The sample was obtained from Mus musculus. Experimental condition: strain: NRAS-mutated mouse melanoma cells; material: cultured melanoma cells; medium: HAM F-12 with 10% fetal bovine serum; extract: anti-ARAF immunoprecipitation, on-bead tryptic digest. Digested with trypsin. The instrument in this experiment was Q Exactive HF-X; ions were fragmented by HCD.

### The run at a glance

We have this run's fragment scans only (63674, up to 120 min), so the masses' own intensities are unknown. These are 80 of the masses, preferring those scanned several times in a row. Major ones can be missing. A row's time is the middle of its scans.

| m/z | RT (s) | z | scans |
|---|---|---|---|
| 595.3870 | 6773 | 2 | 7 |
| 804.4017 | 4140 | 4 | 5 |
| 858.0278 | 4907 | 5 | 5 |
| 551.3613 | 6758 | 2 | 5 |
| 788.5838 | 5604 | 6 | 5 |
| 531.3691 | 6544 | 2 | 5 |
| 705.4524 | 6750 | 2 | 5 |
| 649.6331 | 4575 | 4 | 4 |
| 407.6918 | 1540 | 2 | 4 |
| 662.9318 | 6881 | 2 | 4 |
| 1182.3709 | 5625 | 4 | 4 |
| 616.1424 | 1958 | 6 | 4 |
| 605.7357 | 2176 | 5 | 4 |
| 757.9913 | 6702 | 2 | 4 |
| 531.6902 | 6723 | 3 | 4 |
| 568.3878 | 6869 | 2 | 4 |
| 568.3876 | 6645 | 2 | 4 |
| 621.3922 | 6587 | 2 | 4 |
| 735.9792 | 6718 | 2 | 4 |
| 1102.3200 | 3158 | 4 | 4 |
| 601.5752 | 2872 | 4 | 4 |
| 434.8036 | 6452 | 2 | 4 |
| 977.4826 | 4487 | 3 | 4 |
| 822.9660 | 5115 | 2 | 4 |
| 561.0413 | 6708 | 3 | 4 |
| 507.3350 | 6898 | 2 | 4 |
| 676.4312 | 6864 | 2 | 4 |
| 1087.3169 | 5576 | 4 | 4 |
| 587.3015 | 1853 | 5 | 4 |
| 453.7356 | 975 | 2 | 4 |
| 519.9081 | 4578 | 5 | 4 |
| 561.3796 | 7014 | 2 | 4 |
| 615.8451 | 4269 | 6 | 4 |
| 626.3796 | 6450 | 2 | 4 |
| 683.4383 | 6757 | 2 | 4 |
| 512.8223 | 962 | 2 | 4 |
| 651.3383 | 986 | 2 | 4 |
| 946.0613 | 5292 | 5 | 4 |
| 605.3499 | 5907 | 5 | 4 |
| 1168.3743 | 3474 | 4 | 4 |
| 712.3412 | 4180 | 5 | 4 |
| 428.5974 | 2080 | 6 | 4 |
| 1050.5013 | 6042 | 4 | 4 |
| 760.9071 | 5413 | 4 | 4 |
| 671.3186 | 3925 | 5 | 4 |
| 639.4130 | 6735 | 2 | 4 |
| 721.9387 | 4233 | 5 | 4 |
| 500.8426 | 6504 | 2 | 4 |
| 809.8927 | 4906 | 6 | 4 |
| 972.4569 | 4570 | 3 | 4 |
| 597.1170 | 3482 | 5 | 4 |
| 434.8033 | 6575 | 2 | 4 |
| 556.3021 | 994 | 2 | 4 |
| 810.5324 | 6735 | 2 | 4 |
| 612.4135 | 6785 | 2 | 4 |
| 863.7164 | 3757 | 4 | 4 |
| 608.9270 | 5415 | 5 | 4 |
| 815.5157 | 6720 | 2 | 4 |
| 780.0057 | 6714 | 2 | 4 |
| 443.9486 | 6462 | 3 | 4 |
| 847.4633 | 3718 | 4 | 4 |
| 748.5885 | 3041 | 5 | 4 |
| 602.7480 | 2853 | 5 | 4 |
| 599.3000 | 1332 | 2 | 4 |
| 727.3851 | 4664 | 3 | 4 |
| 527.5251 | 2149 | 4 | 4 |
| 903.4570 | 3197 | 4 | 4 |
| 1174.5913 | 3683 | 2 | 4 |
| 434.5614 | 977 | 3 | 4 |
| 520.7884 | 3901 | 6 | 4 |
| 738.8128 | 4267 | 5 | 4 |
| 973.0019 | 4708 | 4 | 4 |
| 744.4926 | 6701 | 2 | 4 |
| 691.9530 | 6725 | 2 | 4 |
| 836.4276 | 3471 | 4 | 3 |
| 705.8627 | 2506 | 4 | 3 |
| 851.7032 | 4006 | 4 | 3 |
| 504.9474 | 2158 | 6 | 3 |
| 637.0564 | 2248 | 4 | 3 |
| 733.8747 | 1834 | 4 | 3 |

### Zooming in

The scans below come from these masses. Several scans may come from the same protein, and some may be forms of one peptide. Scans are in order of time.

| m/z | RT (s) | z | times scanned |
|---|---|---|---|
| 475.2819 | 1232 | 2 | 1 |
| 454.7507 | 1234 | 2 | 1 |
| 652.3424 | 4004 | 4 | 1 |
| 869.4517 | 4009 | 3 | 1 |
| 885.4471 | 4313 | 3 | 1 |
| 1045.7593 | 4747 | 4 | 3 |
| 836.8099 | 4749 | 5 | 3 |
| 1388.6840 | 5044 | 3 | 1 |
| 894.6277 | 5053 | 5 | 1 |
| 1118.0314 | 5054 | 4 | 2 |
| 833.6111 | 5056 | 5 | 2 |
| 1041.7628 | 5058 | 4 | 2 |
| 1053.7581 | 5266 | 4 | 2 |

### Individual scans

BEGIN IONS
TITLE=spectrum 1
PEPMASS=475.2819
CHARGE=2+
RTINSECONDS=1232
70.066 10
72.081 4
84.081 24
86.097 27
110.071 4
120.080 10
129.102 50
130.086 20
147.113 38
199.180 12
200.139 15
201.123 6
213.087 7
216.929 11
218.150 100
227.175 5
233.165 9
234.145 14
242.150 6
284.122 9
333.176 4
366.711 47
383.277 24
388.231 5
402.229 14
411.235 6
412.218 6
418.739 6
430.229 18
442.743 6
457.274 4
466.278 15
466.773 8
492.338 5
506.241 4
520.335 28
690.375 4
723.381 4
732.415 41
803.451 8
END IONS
Candidate: LLRHPDAK
ID confidence: 0.99
From: 2-oxoglutarate dehydrogenase-like, mitochondrial (Ogdhl, E9Q7L0)
Annotated peaks: 70.066 (immonium P) | 84.081 (immonium K-NH3) | 86.097 (immonium L/I) | 110.071 (immonium H) | 129.102 (y1-H2O) | 130.086 (y1-NH3) | 147.113 (y1) | 199.180 (a2) | 200.139 (y2-H2O) | 201.123 (y2-NH3) | 213.087 (int. PD) | 218.150 (y2) | 227.175 (b2) | 284.122 (int. PDA) | 333.176 (y3) | 366.711 (b6^2+) | 383.277 (b3) | 402.229 (b7^2+) | 412.218 (y4-H2O) | 418.739 (y7^2+) | 430.229 (y4) | 466.278 (precursor-H2O^2+) | 466.773 (precursor-NH3^2+) | 492.338 (a4) | 520.335 (b4) | 732.415 (b6) | 803.451 (b7)

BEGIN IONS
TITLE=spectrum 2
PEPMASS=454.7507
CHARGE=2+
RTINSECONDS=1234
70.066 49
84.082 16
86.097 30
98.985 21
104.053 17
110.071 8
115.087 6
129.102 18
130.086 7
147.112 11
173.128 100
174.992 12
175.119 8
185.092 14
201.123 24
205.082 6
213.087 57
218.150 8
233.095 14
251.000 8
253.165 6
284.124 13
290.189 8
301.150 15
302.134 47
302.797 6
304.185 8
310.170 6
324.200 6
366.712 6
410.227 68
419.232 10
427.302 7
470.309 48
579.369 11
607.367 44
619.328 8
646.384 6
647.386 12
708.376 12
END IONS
Candidate: SLLRHPDA
ID confidence: 0.95
From: 2-oxoglutarate dehydrogenase-like, mitochondrial (Ogdhl, E9Q7L0)
Annotated peaks: 70.066 (immonium P) | 86.097 (immonium L/I) | 110.071 (immonium H) | 173.128 (a2) | 185.092 (int. PD-CO) | 201.123 (b2) | 205.082 (y2) | 213.087 (int. PD) | 284.124 (y3-H2O) | 302.134 (y3) | 304.185 (b5^2+) | 410.227 (b7^2+) | 470.309 (b4) | 579.369 (a5) | 607.367 (b5) | 708.376 (y6)

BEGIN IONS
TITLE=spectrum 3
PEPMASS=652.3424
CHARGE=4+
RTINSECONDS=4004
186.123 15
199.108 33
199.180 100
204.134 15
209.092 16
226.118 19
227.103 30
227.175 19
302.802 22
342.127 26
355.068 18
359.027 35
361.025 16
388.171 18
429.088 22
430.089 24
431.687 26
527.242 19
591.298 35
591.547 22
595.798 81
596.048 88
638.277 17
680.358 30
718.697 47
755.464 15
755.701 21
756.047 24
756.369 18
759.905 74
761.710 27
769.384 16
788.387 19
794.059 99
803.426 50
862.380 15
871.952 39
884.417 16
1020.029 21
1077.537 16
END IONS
Candidate: LIPEDGPAAHSPEQVQRLIFCTGK
ID confidence: 0.90
From: 2-oxoglutarate dehydrogenase-like, mitochondrial (Ogdhl, E9Q7L0)
Annotated peaks: 186.123 (y2-H2O) | 199.108 (int. PE-CO) | 199.180 (a2) | 204.134 (y2) | 209.092 (int. PE-H2O) | 226.118 (int. GPA) | 227.103 (int. PE) | 227.175 (b2) | 342.127 (int. PED) | 595.798 (y22^4+) | 596.048 (y22^4+ iso1) | 680.358 (y19^3+) | 718.697 (y20^3+) | 759.905 (y13^2+) | 761.710 (y21^3+) | 794.059 (y22^3+) | 803.426 (y14^2+) | 871.952 (y15^2+) | 1020.029 (y19^2+) | 1077.537 (y20^2+)

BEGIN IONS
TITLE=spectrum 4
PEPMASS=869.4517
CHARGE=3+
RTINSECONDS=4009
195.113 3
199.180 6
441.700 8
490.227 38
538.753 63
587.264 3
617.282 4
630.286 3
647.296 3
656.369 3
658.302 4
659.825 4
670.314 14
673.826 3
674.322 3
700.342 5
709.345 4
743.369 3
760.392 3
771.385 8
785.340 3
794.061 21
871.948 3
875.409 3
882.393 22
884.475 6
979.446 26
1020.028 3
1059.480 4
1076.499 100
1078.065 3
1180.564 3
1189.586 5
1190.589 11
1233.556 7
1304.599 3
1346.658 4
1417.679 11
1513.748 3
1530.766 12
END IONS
Same neutral mass as scan 3, in a different charge state and at about the same time. The peaks in common include that scan's y15^2+, y19^2+ and y22^3+.
Candidate: LIPEDGPAAHSPEQVQRLIFCTGK
ID confidence: 0.60
From: 2-oxoglutarate dehydrogenase-like, mitochondrial (Ogdhl, E9Q7L0), if the peptide is right
Annotated peaks: 199.180 (a2) | 771.385 (b15^2+) | 794.061 (y22^3+) | 871.948 (y15^2+) | 1020.028 (y19^2+) | 1190.589 (y22^2+)
Likely co-fragmented peptide: SSSTGNLLDKDDLALPPPDYGTSSR [z=3] - 647.296 (b7) | 670.314 (y6) | 785.340 (y7) | 875.409 (b9) | 882.393 (y8) | 979.446 (y9) | 1076.499 (y10) | 1189.586 (y11) | 1233.556 (b12) | 1417.679 (b14) | 1530.766 (b15)

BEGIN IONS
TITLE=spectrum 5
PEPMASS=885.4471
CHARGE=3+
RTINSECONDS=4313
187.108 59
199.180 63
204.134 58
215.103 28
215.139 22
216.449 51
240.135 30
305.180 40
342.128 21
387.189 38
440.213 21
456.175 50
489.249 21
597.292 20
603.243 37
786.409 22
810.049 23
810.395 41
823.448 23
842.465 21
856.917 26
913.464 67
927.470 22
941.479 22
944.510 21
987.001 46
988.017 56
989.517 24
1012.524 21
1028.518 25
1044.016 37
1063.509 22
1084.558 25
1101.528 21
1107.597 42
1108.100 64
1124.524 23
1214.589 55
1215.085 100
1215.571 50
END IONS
Candidate: LIPEDGPAAHSPEQVQRLIFC(+47.98)TGK
ID confidence: 0.40
From: 2-oxoglutarate dehydrogenase-like, mitochondrial (Ogdhl, E9Q7L0), if the peptide is right
Annotated peaks: 187.108 (y2-NH3) | 199.180 (a2) | 204.134 (y2) | 240.135 (int. PAA) | 305.180 (y3) | 342.128 (int. PED) | 456.175 (y4) | 603.243 (y5) | 913.464 (b17^2+) | 1044.016 (y19^2+) | 1101.528 (y20^2+) | 1214.589 (y22^2+) | 1215.085 (y22^2+ iso1)

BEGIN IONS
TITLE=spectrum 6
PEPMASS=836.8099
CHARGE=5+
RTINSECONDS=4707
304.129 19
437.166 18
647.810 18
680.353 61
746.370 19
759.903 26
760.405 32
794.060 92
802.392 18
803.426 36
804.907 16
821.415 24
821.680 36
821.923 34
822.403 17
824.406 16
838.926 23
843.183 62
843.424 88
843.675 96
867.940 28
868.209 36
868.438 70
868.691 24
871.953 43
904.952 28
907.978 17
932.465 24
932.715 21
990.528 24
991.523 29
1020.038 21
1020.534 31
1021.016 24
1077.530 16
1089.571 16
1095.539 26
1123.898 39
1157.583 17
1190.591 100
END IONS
Compared with scan 3, the neutral mass is about 1573.67 Da heavier. Recurring here: scan 3's y13^2+, y14^2+, y15^2+, y19^2+, y19^3+, y20^2+ and y22^3+.
Candidate: SSFDQM(+15.99)VSGTSFQRLIPEDGPAAHSPEQVQRLIFCTGK
ID confidence: 0.60
From: 2-oxoglutarate dehydrogenase-like, mitochondrial (Ogdhl, E9Q7L0), if the peptide is right
Annotated peaks: 304.129 (b3-H2O) | 437.166 (b4) | 680.353 (y19^3+) | 759.903 (y13^2+) | 760.405 (y13^2+ iso1) | 794.060 (y22^3+) | 803.426 (y14^2+) | 871.953 (y15^2+) | 991.523 (y18^2+) | 1020.038 (y19^2+) | 1020.534 (y19^2+ iso1) | 1077.530 (y20^2+) | 1123.898 (y31^3+) | 1190.591 (y22^2+)

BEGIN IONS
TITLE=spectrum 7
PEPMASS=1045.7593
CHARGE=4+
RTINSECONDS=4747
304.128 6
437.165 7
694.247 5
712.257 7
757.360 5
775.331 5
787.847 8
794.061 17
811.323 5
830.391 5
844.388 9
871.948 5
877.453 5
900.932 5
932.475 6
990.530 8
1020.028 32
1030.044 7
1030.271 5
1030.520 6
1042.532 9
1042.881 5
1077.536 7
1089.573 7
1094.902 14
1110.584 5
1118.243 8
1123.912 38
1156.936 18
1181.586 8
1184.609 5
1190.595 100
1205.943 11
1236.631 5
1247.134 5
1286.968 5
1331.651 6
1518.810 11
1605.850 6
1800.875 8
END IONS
Compared with scan 3, the neutral mass is about 1573.67 Da heavier. Shared peaks include scan 3's y15^2+, y19^2+, y20^2+ and y22^3+. Shifted by that mass: scan 3's b2 to 1800.875 (b16 here).
Candidate: SSFDQM(+15.99)VSGTSFQRLIPEDGPAAHSPEQVQRLIFCTGK
ID confidence: 0.90
From: 2-oxoglutarate dehydrogenase-like, mitochondrial (Ogdhl, E9Q7L0)
Annotated peaks: 304.128 (b3-H2O) | 437.165 (b4) | 694.247 (b6-H2O) | 712.257 (b6) | 787.847 (b14^2+) | 794.061 (y22^3+) | 811.323 (b7) | 844.388 (b15^2+) | 871.948 (y15^2+) | 900.932 (b16^2+) | 1020.028 (y19^2+) | 1077.536 (y20^2+) | 1094.902 (y30^3+) | 1123.912 (y31^3+) | 1156.936 (y32^3+) | 1181.586 (y22-H2O^2+) | 1190.595 (y22^2+) | 1205.943 (y33^3+) | 1247.134 (y23^2+) | 1286.968 (y35^3+) | 1518.810 (y13) | 1605.850 (y14) | 1800.875 (b16)

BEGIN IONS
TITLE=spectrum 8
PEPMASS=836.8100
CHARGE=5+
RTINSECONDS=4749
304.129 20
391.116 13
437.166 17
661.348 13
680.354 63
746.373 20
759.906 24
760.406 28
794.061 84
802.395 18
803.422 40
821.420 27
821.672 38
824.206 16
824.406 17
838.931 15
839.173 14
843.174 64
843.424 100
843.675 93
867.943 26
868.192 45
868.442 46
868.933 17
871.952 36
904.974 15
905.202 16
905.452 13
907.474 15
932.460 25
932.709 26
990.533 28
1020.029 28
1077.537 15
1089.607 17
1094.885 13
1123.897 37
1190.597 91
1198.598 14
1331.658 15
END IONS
The same neutral mass as scan 7, at another charge and at about the same time. Recurring here: scan 7's b4, y15^2+, y19^2+, y20^2+, y22^2+, y22^3+, y30^3+ and y31^3+.
Candidate: SSFDQM(+15.99)VSGTSFQRLIPEDGPAAHSPEQVQRLIFCTGK
ID confidence: 0.90
From: 2-oxoglutarate dehydrogenase-like, mitochondrial (Ogdhl, E9Q7L0)
Annotated peaks: 304.129 (b3-H2O) | 437.166 (b4) | 661.348 (y18^3+) | 680.354 (y19^3+) | 759.906 (y13^2+) | 760.406 (y13^2+ iso1) | 794.061 (y22^3+) | 803.422 (y14^2+) | 871.952 (y15^2+) | 907.474 (y16^2+) | 1020.029 (y19^2+) | 1077.537 (y20^2+) | 1094.885 (y30^3+) | 1123.897 (y31^3+) | 1190.597 (y22^2+)

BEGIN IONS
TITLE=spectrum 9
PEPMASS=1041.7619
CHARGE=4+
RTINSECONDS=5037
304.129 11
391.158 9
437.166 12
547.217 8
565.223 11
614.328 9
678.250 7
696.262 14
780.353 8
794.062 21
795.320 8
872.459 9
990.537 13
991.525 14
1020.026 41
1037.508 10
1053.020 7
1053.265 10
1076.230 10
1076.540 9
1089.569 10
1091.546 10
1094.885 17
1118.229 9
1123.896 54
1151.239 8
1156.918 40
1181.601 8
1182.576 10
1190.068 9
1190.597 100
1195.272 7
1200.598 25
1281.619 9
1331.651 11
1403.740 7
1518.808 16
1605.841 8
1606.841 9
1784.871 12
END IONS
Relative to scan 7, this peptide measures about 15.99 Da lighter. Shared peaks include that scan's y13, y14, y19^2+, y22^2+, y22^3+, y30^3+, y31^3+ and y32^3+. Moved by the same mass, divided by the ion's charge: scan 7's b6 to 696.262, b7 to 795.320, b16 to 1784.871, y33^3+ to 1200.598, y35^3+ to 1281.619.
Candidate: SSFDQMVSGTSFQRLIPEDGPAAHSPEQVQRLIFCTGK
ID confidence: 0.90
From: 2-oxoglutarate dehydrogenase-like, mitochondrial (Ogdhl, E9Q7L0)
Annotated peaks: 304.129 (b3-H2O) | 391.158 (y4-NH3) | 437.166 (b4) | 547.217 (b5-H2O) | 565.223 (b5) | 678.250 (b6-H2O) | 696.262 (b6) | 794.062 (y22^3+) | 795.320 (b7) | 991.525 (y18^2+) | 1020.026 (y19^2+) | 1037.508 (precursor-NH3^4+) | 1094.885 (y30^3+) | 1123.896 (y31^3+) | 1156.918 (y32^3+) | 1181.601 (y22-H2O^2+) | 1190.597 (y22^2+) | 1200.598 (y33^3+) | 1281.619 (y35^3+) | 1403.740 (y12-H2O) | 1518.808 (y13) | 1605.841 (y14) | 1606.841 (y14 iso1) | 1784.871 (b16)

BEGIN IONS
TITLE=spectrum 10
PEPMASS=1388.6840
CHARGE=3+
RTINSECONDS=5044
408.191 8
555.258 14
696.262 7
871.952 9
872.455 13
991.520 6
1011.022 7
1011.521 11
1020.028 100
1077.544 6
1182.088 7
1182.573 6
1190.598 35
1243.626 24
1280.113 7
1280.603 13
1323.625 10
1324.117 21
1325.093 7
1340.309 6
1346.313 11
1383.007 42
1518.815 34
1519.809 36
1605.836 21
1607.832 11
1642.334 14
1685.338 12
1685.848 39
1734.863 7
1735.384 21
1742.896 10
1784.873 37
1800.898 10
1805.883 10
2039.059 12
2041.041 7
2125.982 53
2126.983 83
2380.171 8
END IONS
Same neutral mass as scan 9, in a different charge state and at about the same time. Shared peaks include scan 9's b6, b16, y13, y14, y18^2+, y19^2+ and y22^2+.
Candidate: SSFDQMVSGTSFQRLIPEDGPAAHSPEQVQRLIFCTGK
ID confidence: 0.90
From: 2-oxoglutarate dehydrogenase-like, mitochondrial (Ogdhl, E9Q7L0)
Annotated peaks: 408.191 (y4) | 555.258 (y5) | 696.262 (b6) | 871.952 (y15^2+) | 872.455 (y15^2+ iso1) | 991.520 (y18^2+) | 1011.022 (y19-H2O^2+) | 1011.521 (y19-NH3^2+) | 1020.028 (y19^2+) | 1077.544 (y20^2+) | 1182.088 (y22-NH3^2+) | 1190.598 (y22^2+) | 1280.113 (b24^2+) | 1323.625 (b25^2+) | 1324.117 (b25^2+ iso1) | 1383.007 (precursor-NH3^3+) | 1518.815 (y13) | 1519.809 (y13 iso1) | 1605.836 (y14) | 1685.338 (y31^2+) | 1685.848 (y31^2+ iso1) | 1734.863 (y32^2+) | 1742.896 (y15) | 1784.873 (b16) | 2039.059 (y19) | 2125.982 (b19) | 2126.983 (b19 iso1) | 2380.171 (y22)

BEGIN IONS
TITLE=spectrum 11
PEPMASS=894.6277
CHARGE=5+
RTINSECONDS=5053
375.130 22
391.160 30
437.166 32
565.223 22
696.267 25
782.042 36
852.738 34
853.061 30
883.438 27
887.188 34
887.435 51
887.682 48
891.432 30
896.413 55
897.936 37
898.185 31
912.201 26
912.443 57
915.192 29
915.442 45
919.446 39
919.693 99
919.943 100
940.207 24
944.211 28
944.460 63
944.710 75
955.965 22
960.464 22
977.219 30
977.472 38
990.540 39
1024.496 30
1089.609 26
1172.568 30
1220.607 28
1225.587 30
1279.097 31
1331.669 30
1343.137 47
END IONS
Candidate: SSFDQMVSGTSFQRLIPEDGPAAHSPEQVQRLIFC(+305.07)TGK
ID confidence: 0.30
From: 2-oxoglutarate dehydrogenase-like, mitochondrial (Ogdhl, E9Q7L0), if the peptide is right
Annotated peaks: 391.160 (int. FDQ) | 437.166 (b4) | 565.223 (b5) | 696.267 (b6) | 782.042 (y19^3+) | 912.443 (y13^2+) | 955.965 (y14^2+) | 1024.496 (y15^2+) | 1172.568 (y19^2+) | 1225.587 (y31^3+) | 1343.137 (y22^2+)

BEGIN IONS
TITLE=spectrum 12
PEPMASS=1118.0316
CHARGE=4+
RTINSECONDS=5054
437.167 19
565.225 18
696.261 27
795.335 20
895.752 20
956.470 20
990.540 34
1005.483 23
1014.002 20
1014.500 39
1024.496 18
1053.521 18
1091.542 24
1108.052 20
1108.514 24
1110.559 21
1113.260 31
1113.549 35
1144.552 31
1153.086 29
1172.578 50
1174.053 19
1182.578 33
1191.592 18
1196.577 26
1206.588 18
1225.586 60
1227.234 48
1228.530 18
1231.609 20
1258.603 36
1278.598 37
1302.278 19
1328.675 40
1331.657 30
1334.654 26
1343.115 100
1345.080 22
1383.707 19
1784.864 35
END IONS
Candidate: SSFDQMVSGTSFQRLIPEDGPAAHSPEQVQRLIFC(+305.07)TGK
ID confidence: 0.30
From: 2-oxoglutarate dehydrogenase-like, mitochondrial (Ogdhl, E9Q7L0), if the peptide is right
Annotated peaks: 437.167 (b4) | 565.225 (b5) | 696.261 (b6) | 795.335 (b7) | 895.752 (y22^3+) | 1024.496 (y15^2+) | 1172.578 (y19^2+) | 1196.577 (y30^3+) | 1225.586 (y31^3+) | 1258.603 (y32^3+) | 1302.278 (y33^3+) | 1343.115 (y22^2+) | 1784.864 (b16)

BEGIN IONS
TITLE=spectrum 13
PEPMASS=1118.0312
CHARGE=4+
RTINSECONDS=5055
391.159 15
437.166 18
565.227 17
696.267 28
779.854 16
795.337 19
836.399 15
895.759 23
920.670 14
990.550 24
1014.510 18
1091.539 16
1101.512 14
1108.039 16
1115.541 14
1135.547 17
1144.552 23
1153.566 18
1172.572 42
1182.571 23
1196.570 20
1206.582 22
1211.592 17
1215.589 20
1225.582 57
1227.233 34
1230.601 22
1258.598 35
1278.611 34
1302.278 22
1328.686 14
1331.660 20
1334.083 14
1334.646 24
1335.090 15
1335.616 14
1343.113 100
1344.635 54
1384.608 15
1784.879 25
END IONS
Candidate: SSFDQMVSGTSFQRLIPEDGPAAHSPEQVQRLIFC(+305.07)TGK
ID confidence: 0.30
From: 2-oxoglutarate dehydrogenase-like, mitochondrial (Ogdhl, E9Q7L0), if the peptide is right
Annotated peaks: 437.166 (b4) | 565.227 (b5) | 696.267 (b6) | 779.854 (b14^2+) | 795.337 (b7) | 836.399 (b15^2+) | 895.759 (y22^3+) | 1135.547 (y18-NH3^2+) | 1172.572 (y19^2+) | 1196.570 (y30^3+) | 1211.592 (b23^2+) | 1225.582 (y31^3+) | 1258.598 (y32^3+) | 1302.278 (y33^3+) | 1343.113 (y22^2+) | 1384.608 (b13-H2O) | 1784.879 (b16)

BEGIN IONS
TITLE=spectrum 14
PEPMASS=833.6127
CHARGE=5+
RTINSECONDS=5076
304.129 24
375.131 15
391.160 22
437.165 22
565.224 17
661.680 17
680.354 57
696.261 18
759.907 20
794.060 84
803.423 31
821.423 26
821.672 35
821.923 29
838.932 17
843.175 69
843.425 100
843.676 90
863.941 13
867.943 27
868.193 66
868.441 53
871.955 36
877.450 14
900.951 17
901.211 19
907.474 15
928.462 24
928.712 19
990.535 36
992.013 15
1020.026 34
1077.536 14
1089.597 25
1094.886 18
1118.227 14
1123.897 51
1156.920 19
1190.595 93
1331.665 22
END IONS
The same neutral mass as scan 10, in a different charge state. The peaks in common include scan 10's b6, y15^2+, y19^2+, y20^2+ and y22^2+.
Candidate: SSFDQMVSGTSFQRLIPEDGPAAHSPEQVQRLIFCTGK
ID confidence: 0.90
From: 2-oxoglutarate dehydrogenase-like, mitochondrial (Ogdhl, E9Q7L0)
Annotated peaks: 304.129 (b3-H2O) | 375.131 (int. DQM) | 391.160 (y4-NH3) | 437.165 (b4) | 565.224 (b5) | 680.354 (y19^3+) | 696.261 (b6) | 759.907 (y13^2+) | 794.060 (y22^3+) | 803.423 (y14^2+) | 871.955 (y15^2+) | 907.474 (y16^2+) | 1020.026 (y19^2+) | 1077.536 (y20^2+) | 1094.886 (y30^3+) | 1123.897 (y31^3+) | 1156.920 (y32^3+) | 1190.595 (y22^2+)

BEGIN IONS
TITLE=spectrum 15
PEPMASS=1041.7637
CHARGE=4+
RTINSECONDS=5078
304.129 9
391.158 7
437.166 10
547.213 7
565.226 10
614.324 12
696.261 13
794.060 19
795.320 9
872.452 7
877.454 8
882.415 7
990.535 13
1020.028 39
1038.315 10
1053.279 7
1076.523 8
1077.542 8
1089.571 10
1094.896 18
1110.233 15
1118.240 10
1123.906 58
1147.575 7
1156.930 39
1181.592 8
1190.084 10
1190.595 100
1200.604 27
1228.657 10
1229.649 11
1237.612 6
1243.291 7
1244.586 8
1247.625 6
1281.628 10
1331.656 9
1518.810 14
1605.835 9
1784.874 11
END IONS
The same neutral mass as scan 14, at another charge and at about the same time. Recurring here: that scan's b6, y19^2+, y20^2+, y22^2+, y22^3+, y30^3+, y31^3+ and y32^3+.
Candidate: SSFDQMVSGTSFQRLIPEDGPAAHSPEQVQRLIFCTGK
ID confidence: 0.90
From: 2-oxoglutarate dehydrogenase-like, mitochondrial (Ogdhl, E9Q7L0)
Annotated peaks: 304.129 (b3-H2O) | 391.158 (y4-NH3) | 437.166 (b4) | 547.213 (b5-H2O) | 565.226 (b5) | 696.261 (b6) | 794.060 (y22^3+) | 795.320 (b7) | 1020.028 (y19^2+) | 1076.523 (b30^3+) | 1077.542 (y20^2+) | 1094.896 (y30^3+) | 1123.906 (y31^3+) | 1156.930 (y32^3+) | 1181.592 (y22-H2O^2+) | 1190.595 (y22^2+) | 1200.604 (y33^3+) | 1243.291 (y34^3+) | 1281.628 (y35^3+) | 1518.810 (y13) | 1605.835 (y14) | 1784.874 (b16)

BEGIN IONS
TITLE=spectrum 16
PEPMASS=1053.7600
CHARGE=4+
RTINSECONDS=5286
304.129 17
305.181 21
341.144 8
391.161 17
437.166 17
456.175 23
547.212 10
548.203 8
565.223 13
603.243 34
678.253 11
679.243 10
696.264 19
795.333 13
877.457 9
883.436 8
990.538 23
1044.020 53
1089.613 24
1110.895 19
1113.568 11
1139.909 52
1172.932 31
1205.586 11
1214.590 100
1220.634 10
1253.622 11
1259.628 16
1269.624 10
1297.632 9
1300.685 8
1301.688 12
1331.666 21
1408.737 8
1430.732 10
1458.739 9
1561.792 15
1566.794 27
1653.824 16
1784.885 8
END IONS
Candidate: SSFDQMVSGTSFQRLIPEDGPAAHSPEQVQRLIFC(+47.98)TGK
ID confidence: 0.40
From: 2-oxoglutarate dehydrogenase-like, mitochondrial (Ogdhl, E9Q7L0), if the peptide is right
Annotated peaks: 304.129 (b3-H2O) | 305.181 (y3) | 341.144 (int. DGPA) | 391.161 (int. FDQ) | 437.166 (b4) | 456.175 (y4) | 547.212 (b5-H2O) | 548.203 (b5-NH3) | 565.223 (b5) | 603.243 (y5) | 678.253 (b6-H2O) | 679.243 (b6-NH3) | 696.264 (b6) | 795.333 (b7) | 1044.020 (y19^2+) | 1110.895 (y30^3+) | 1113.568 (y9) | 1139.909 (y31^3+) | 1172.932 (y32^3+) | 1205.586 (y22-H2O^2+) | 1214.590 (y22^2+) | 1297.632 (y35^3+) | 1566.794 (y13) | 1653.824 (y14)

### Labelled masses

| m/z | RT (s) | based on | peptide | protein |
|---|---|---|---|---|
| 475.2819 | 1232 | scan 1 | LLRHPDAK | Ogdhl |
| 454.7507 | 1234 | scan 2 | SLLRHPDA | Ogdhl |
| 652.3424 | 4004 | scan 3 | LIPEDGPAAHSPEQVQRLIFCTGK | Ogdhl |
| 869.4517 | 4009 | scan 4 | LIPEDGPAAHSPEQVQRLIFCTGK (uncertain) | Ogdhl, if the peptide is right |
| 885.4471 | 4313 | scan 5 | LIPEDGPAAHSPEQVQRLIFC(+47.98)TGK (only a guess) | Ogdhl, if the peptide is right |
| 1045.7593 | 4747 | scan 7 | SSFDQM(+15.99)VSGTSFQRLIPEDGPAAHSPEQVQRLIFCTGK | Ogdhl |
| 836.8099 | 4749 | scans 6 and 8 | SSFDQM(+15.99)VSGTSFQRLIPEDGPAAHSPEQVQRLIFCTGK | Ogdhl |
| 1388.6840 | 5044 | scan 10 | SSFDQMVSGTSFQRLIPEDGPAAHSPEQVQRLIFCTGK | Ogdhl |
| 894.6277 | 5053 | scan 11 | SSFDQMVSGTSFQRLIPEDGPAAHSPEQVQRLIFC(+305.07)TGK (only a guess) | Ogdhl, if the peptide is right |
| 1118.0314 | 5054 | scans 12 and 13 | SSFDQMVSGTSFQRLIPEDGPAAHSPEQVQRLIFC(+305.07)TGK (only a guess) | Ogdhl, if the peptide is right |
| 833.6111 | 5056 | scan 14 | SSFDQMVSGTSFQRLIPEDGPAAHSPEQVQRLIFCTGK | Ogdhl |
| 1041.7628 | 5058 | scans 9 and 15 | SSFDQMVSGTSFQRLIPEDGPAAHSPEQVQRLIFCTGK | Ogdhl |
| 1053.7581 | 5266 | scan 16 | SSFDQMVSGTSFQRLIPEDGPAAHSPEQVQRLIFC(+47.98)TGK (only a guess) | Ogdhl, if the peptide is right |

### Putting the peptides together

- Scans 1, 2, 3, 7, 8, 9, 10, 14 and 15: 4 peptides of 2-oxoglutarate dehydrogenase-like, mitochondrial (Ogdhl, E9Q7L0). These scans cover residues 866-912 of its 1029 residues. Scans 4, 5, 6, 11, 12, 13 and 16 may belong here too.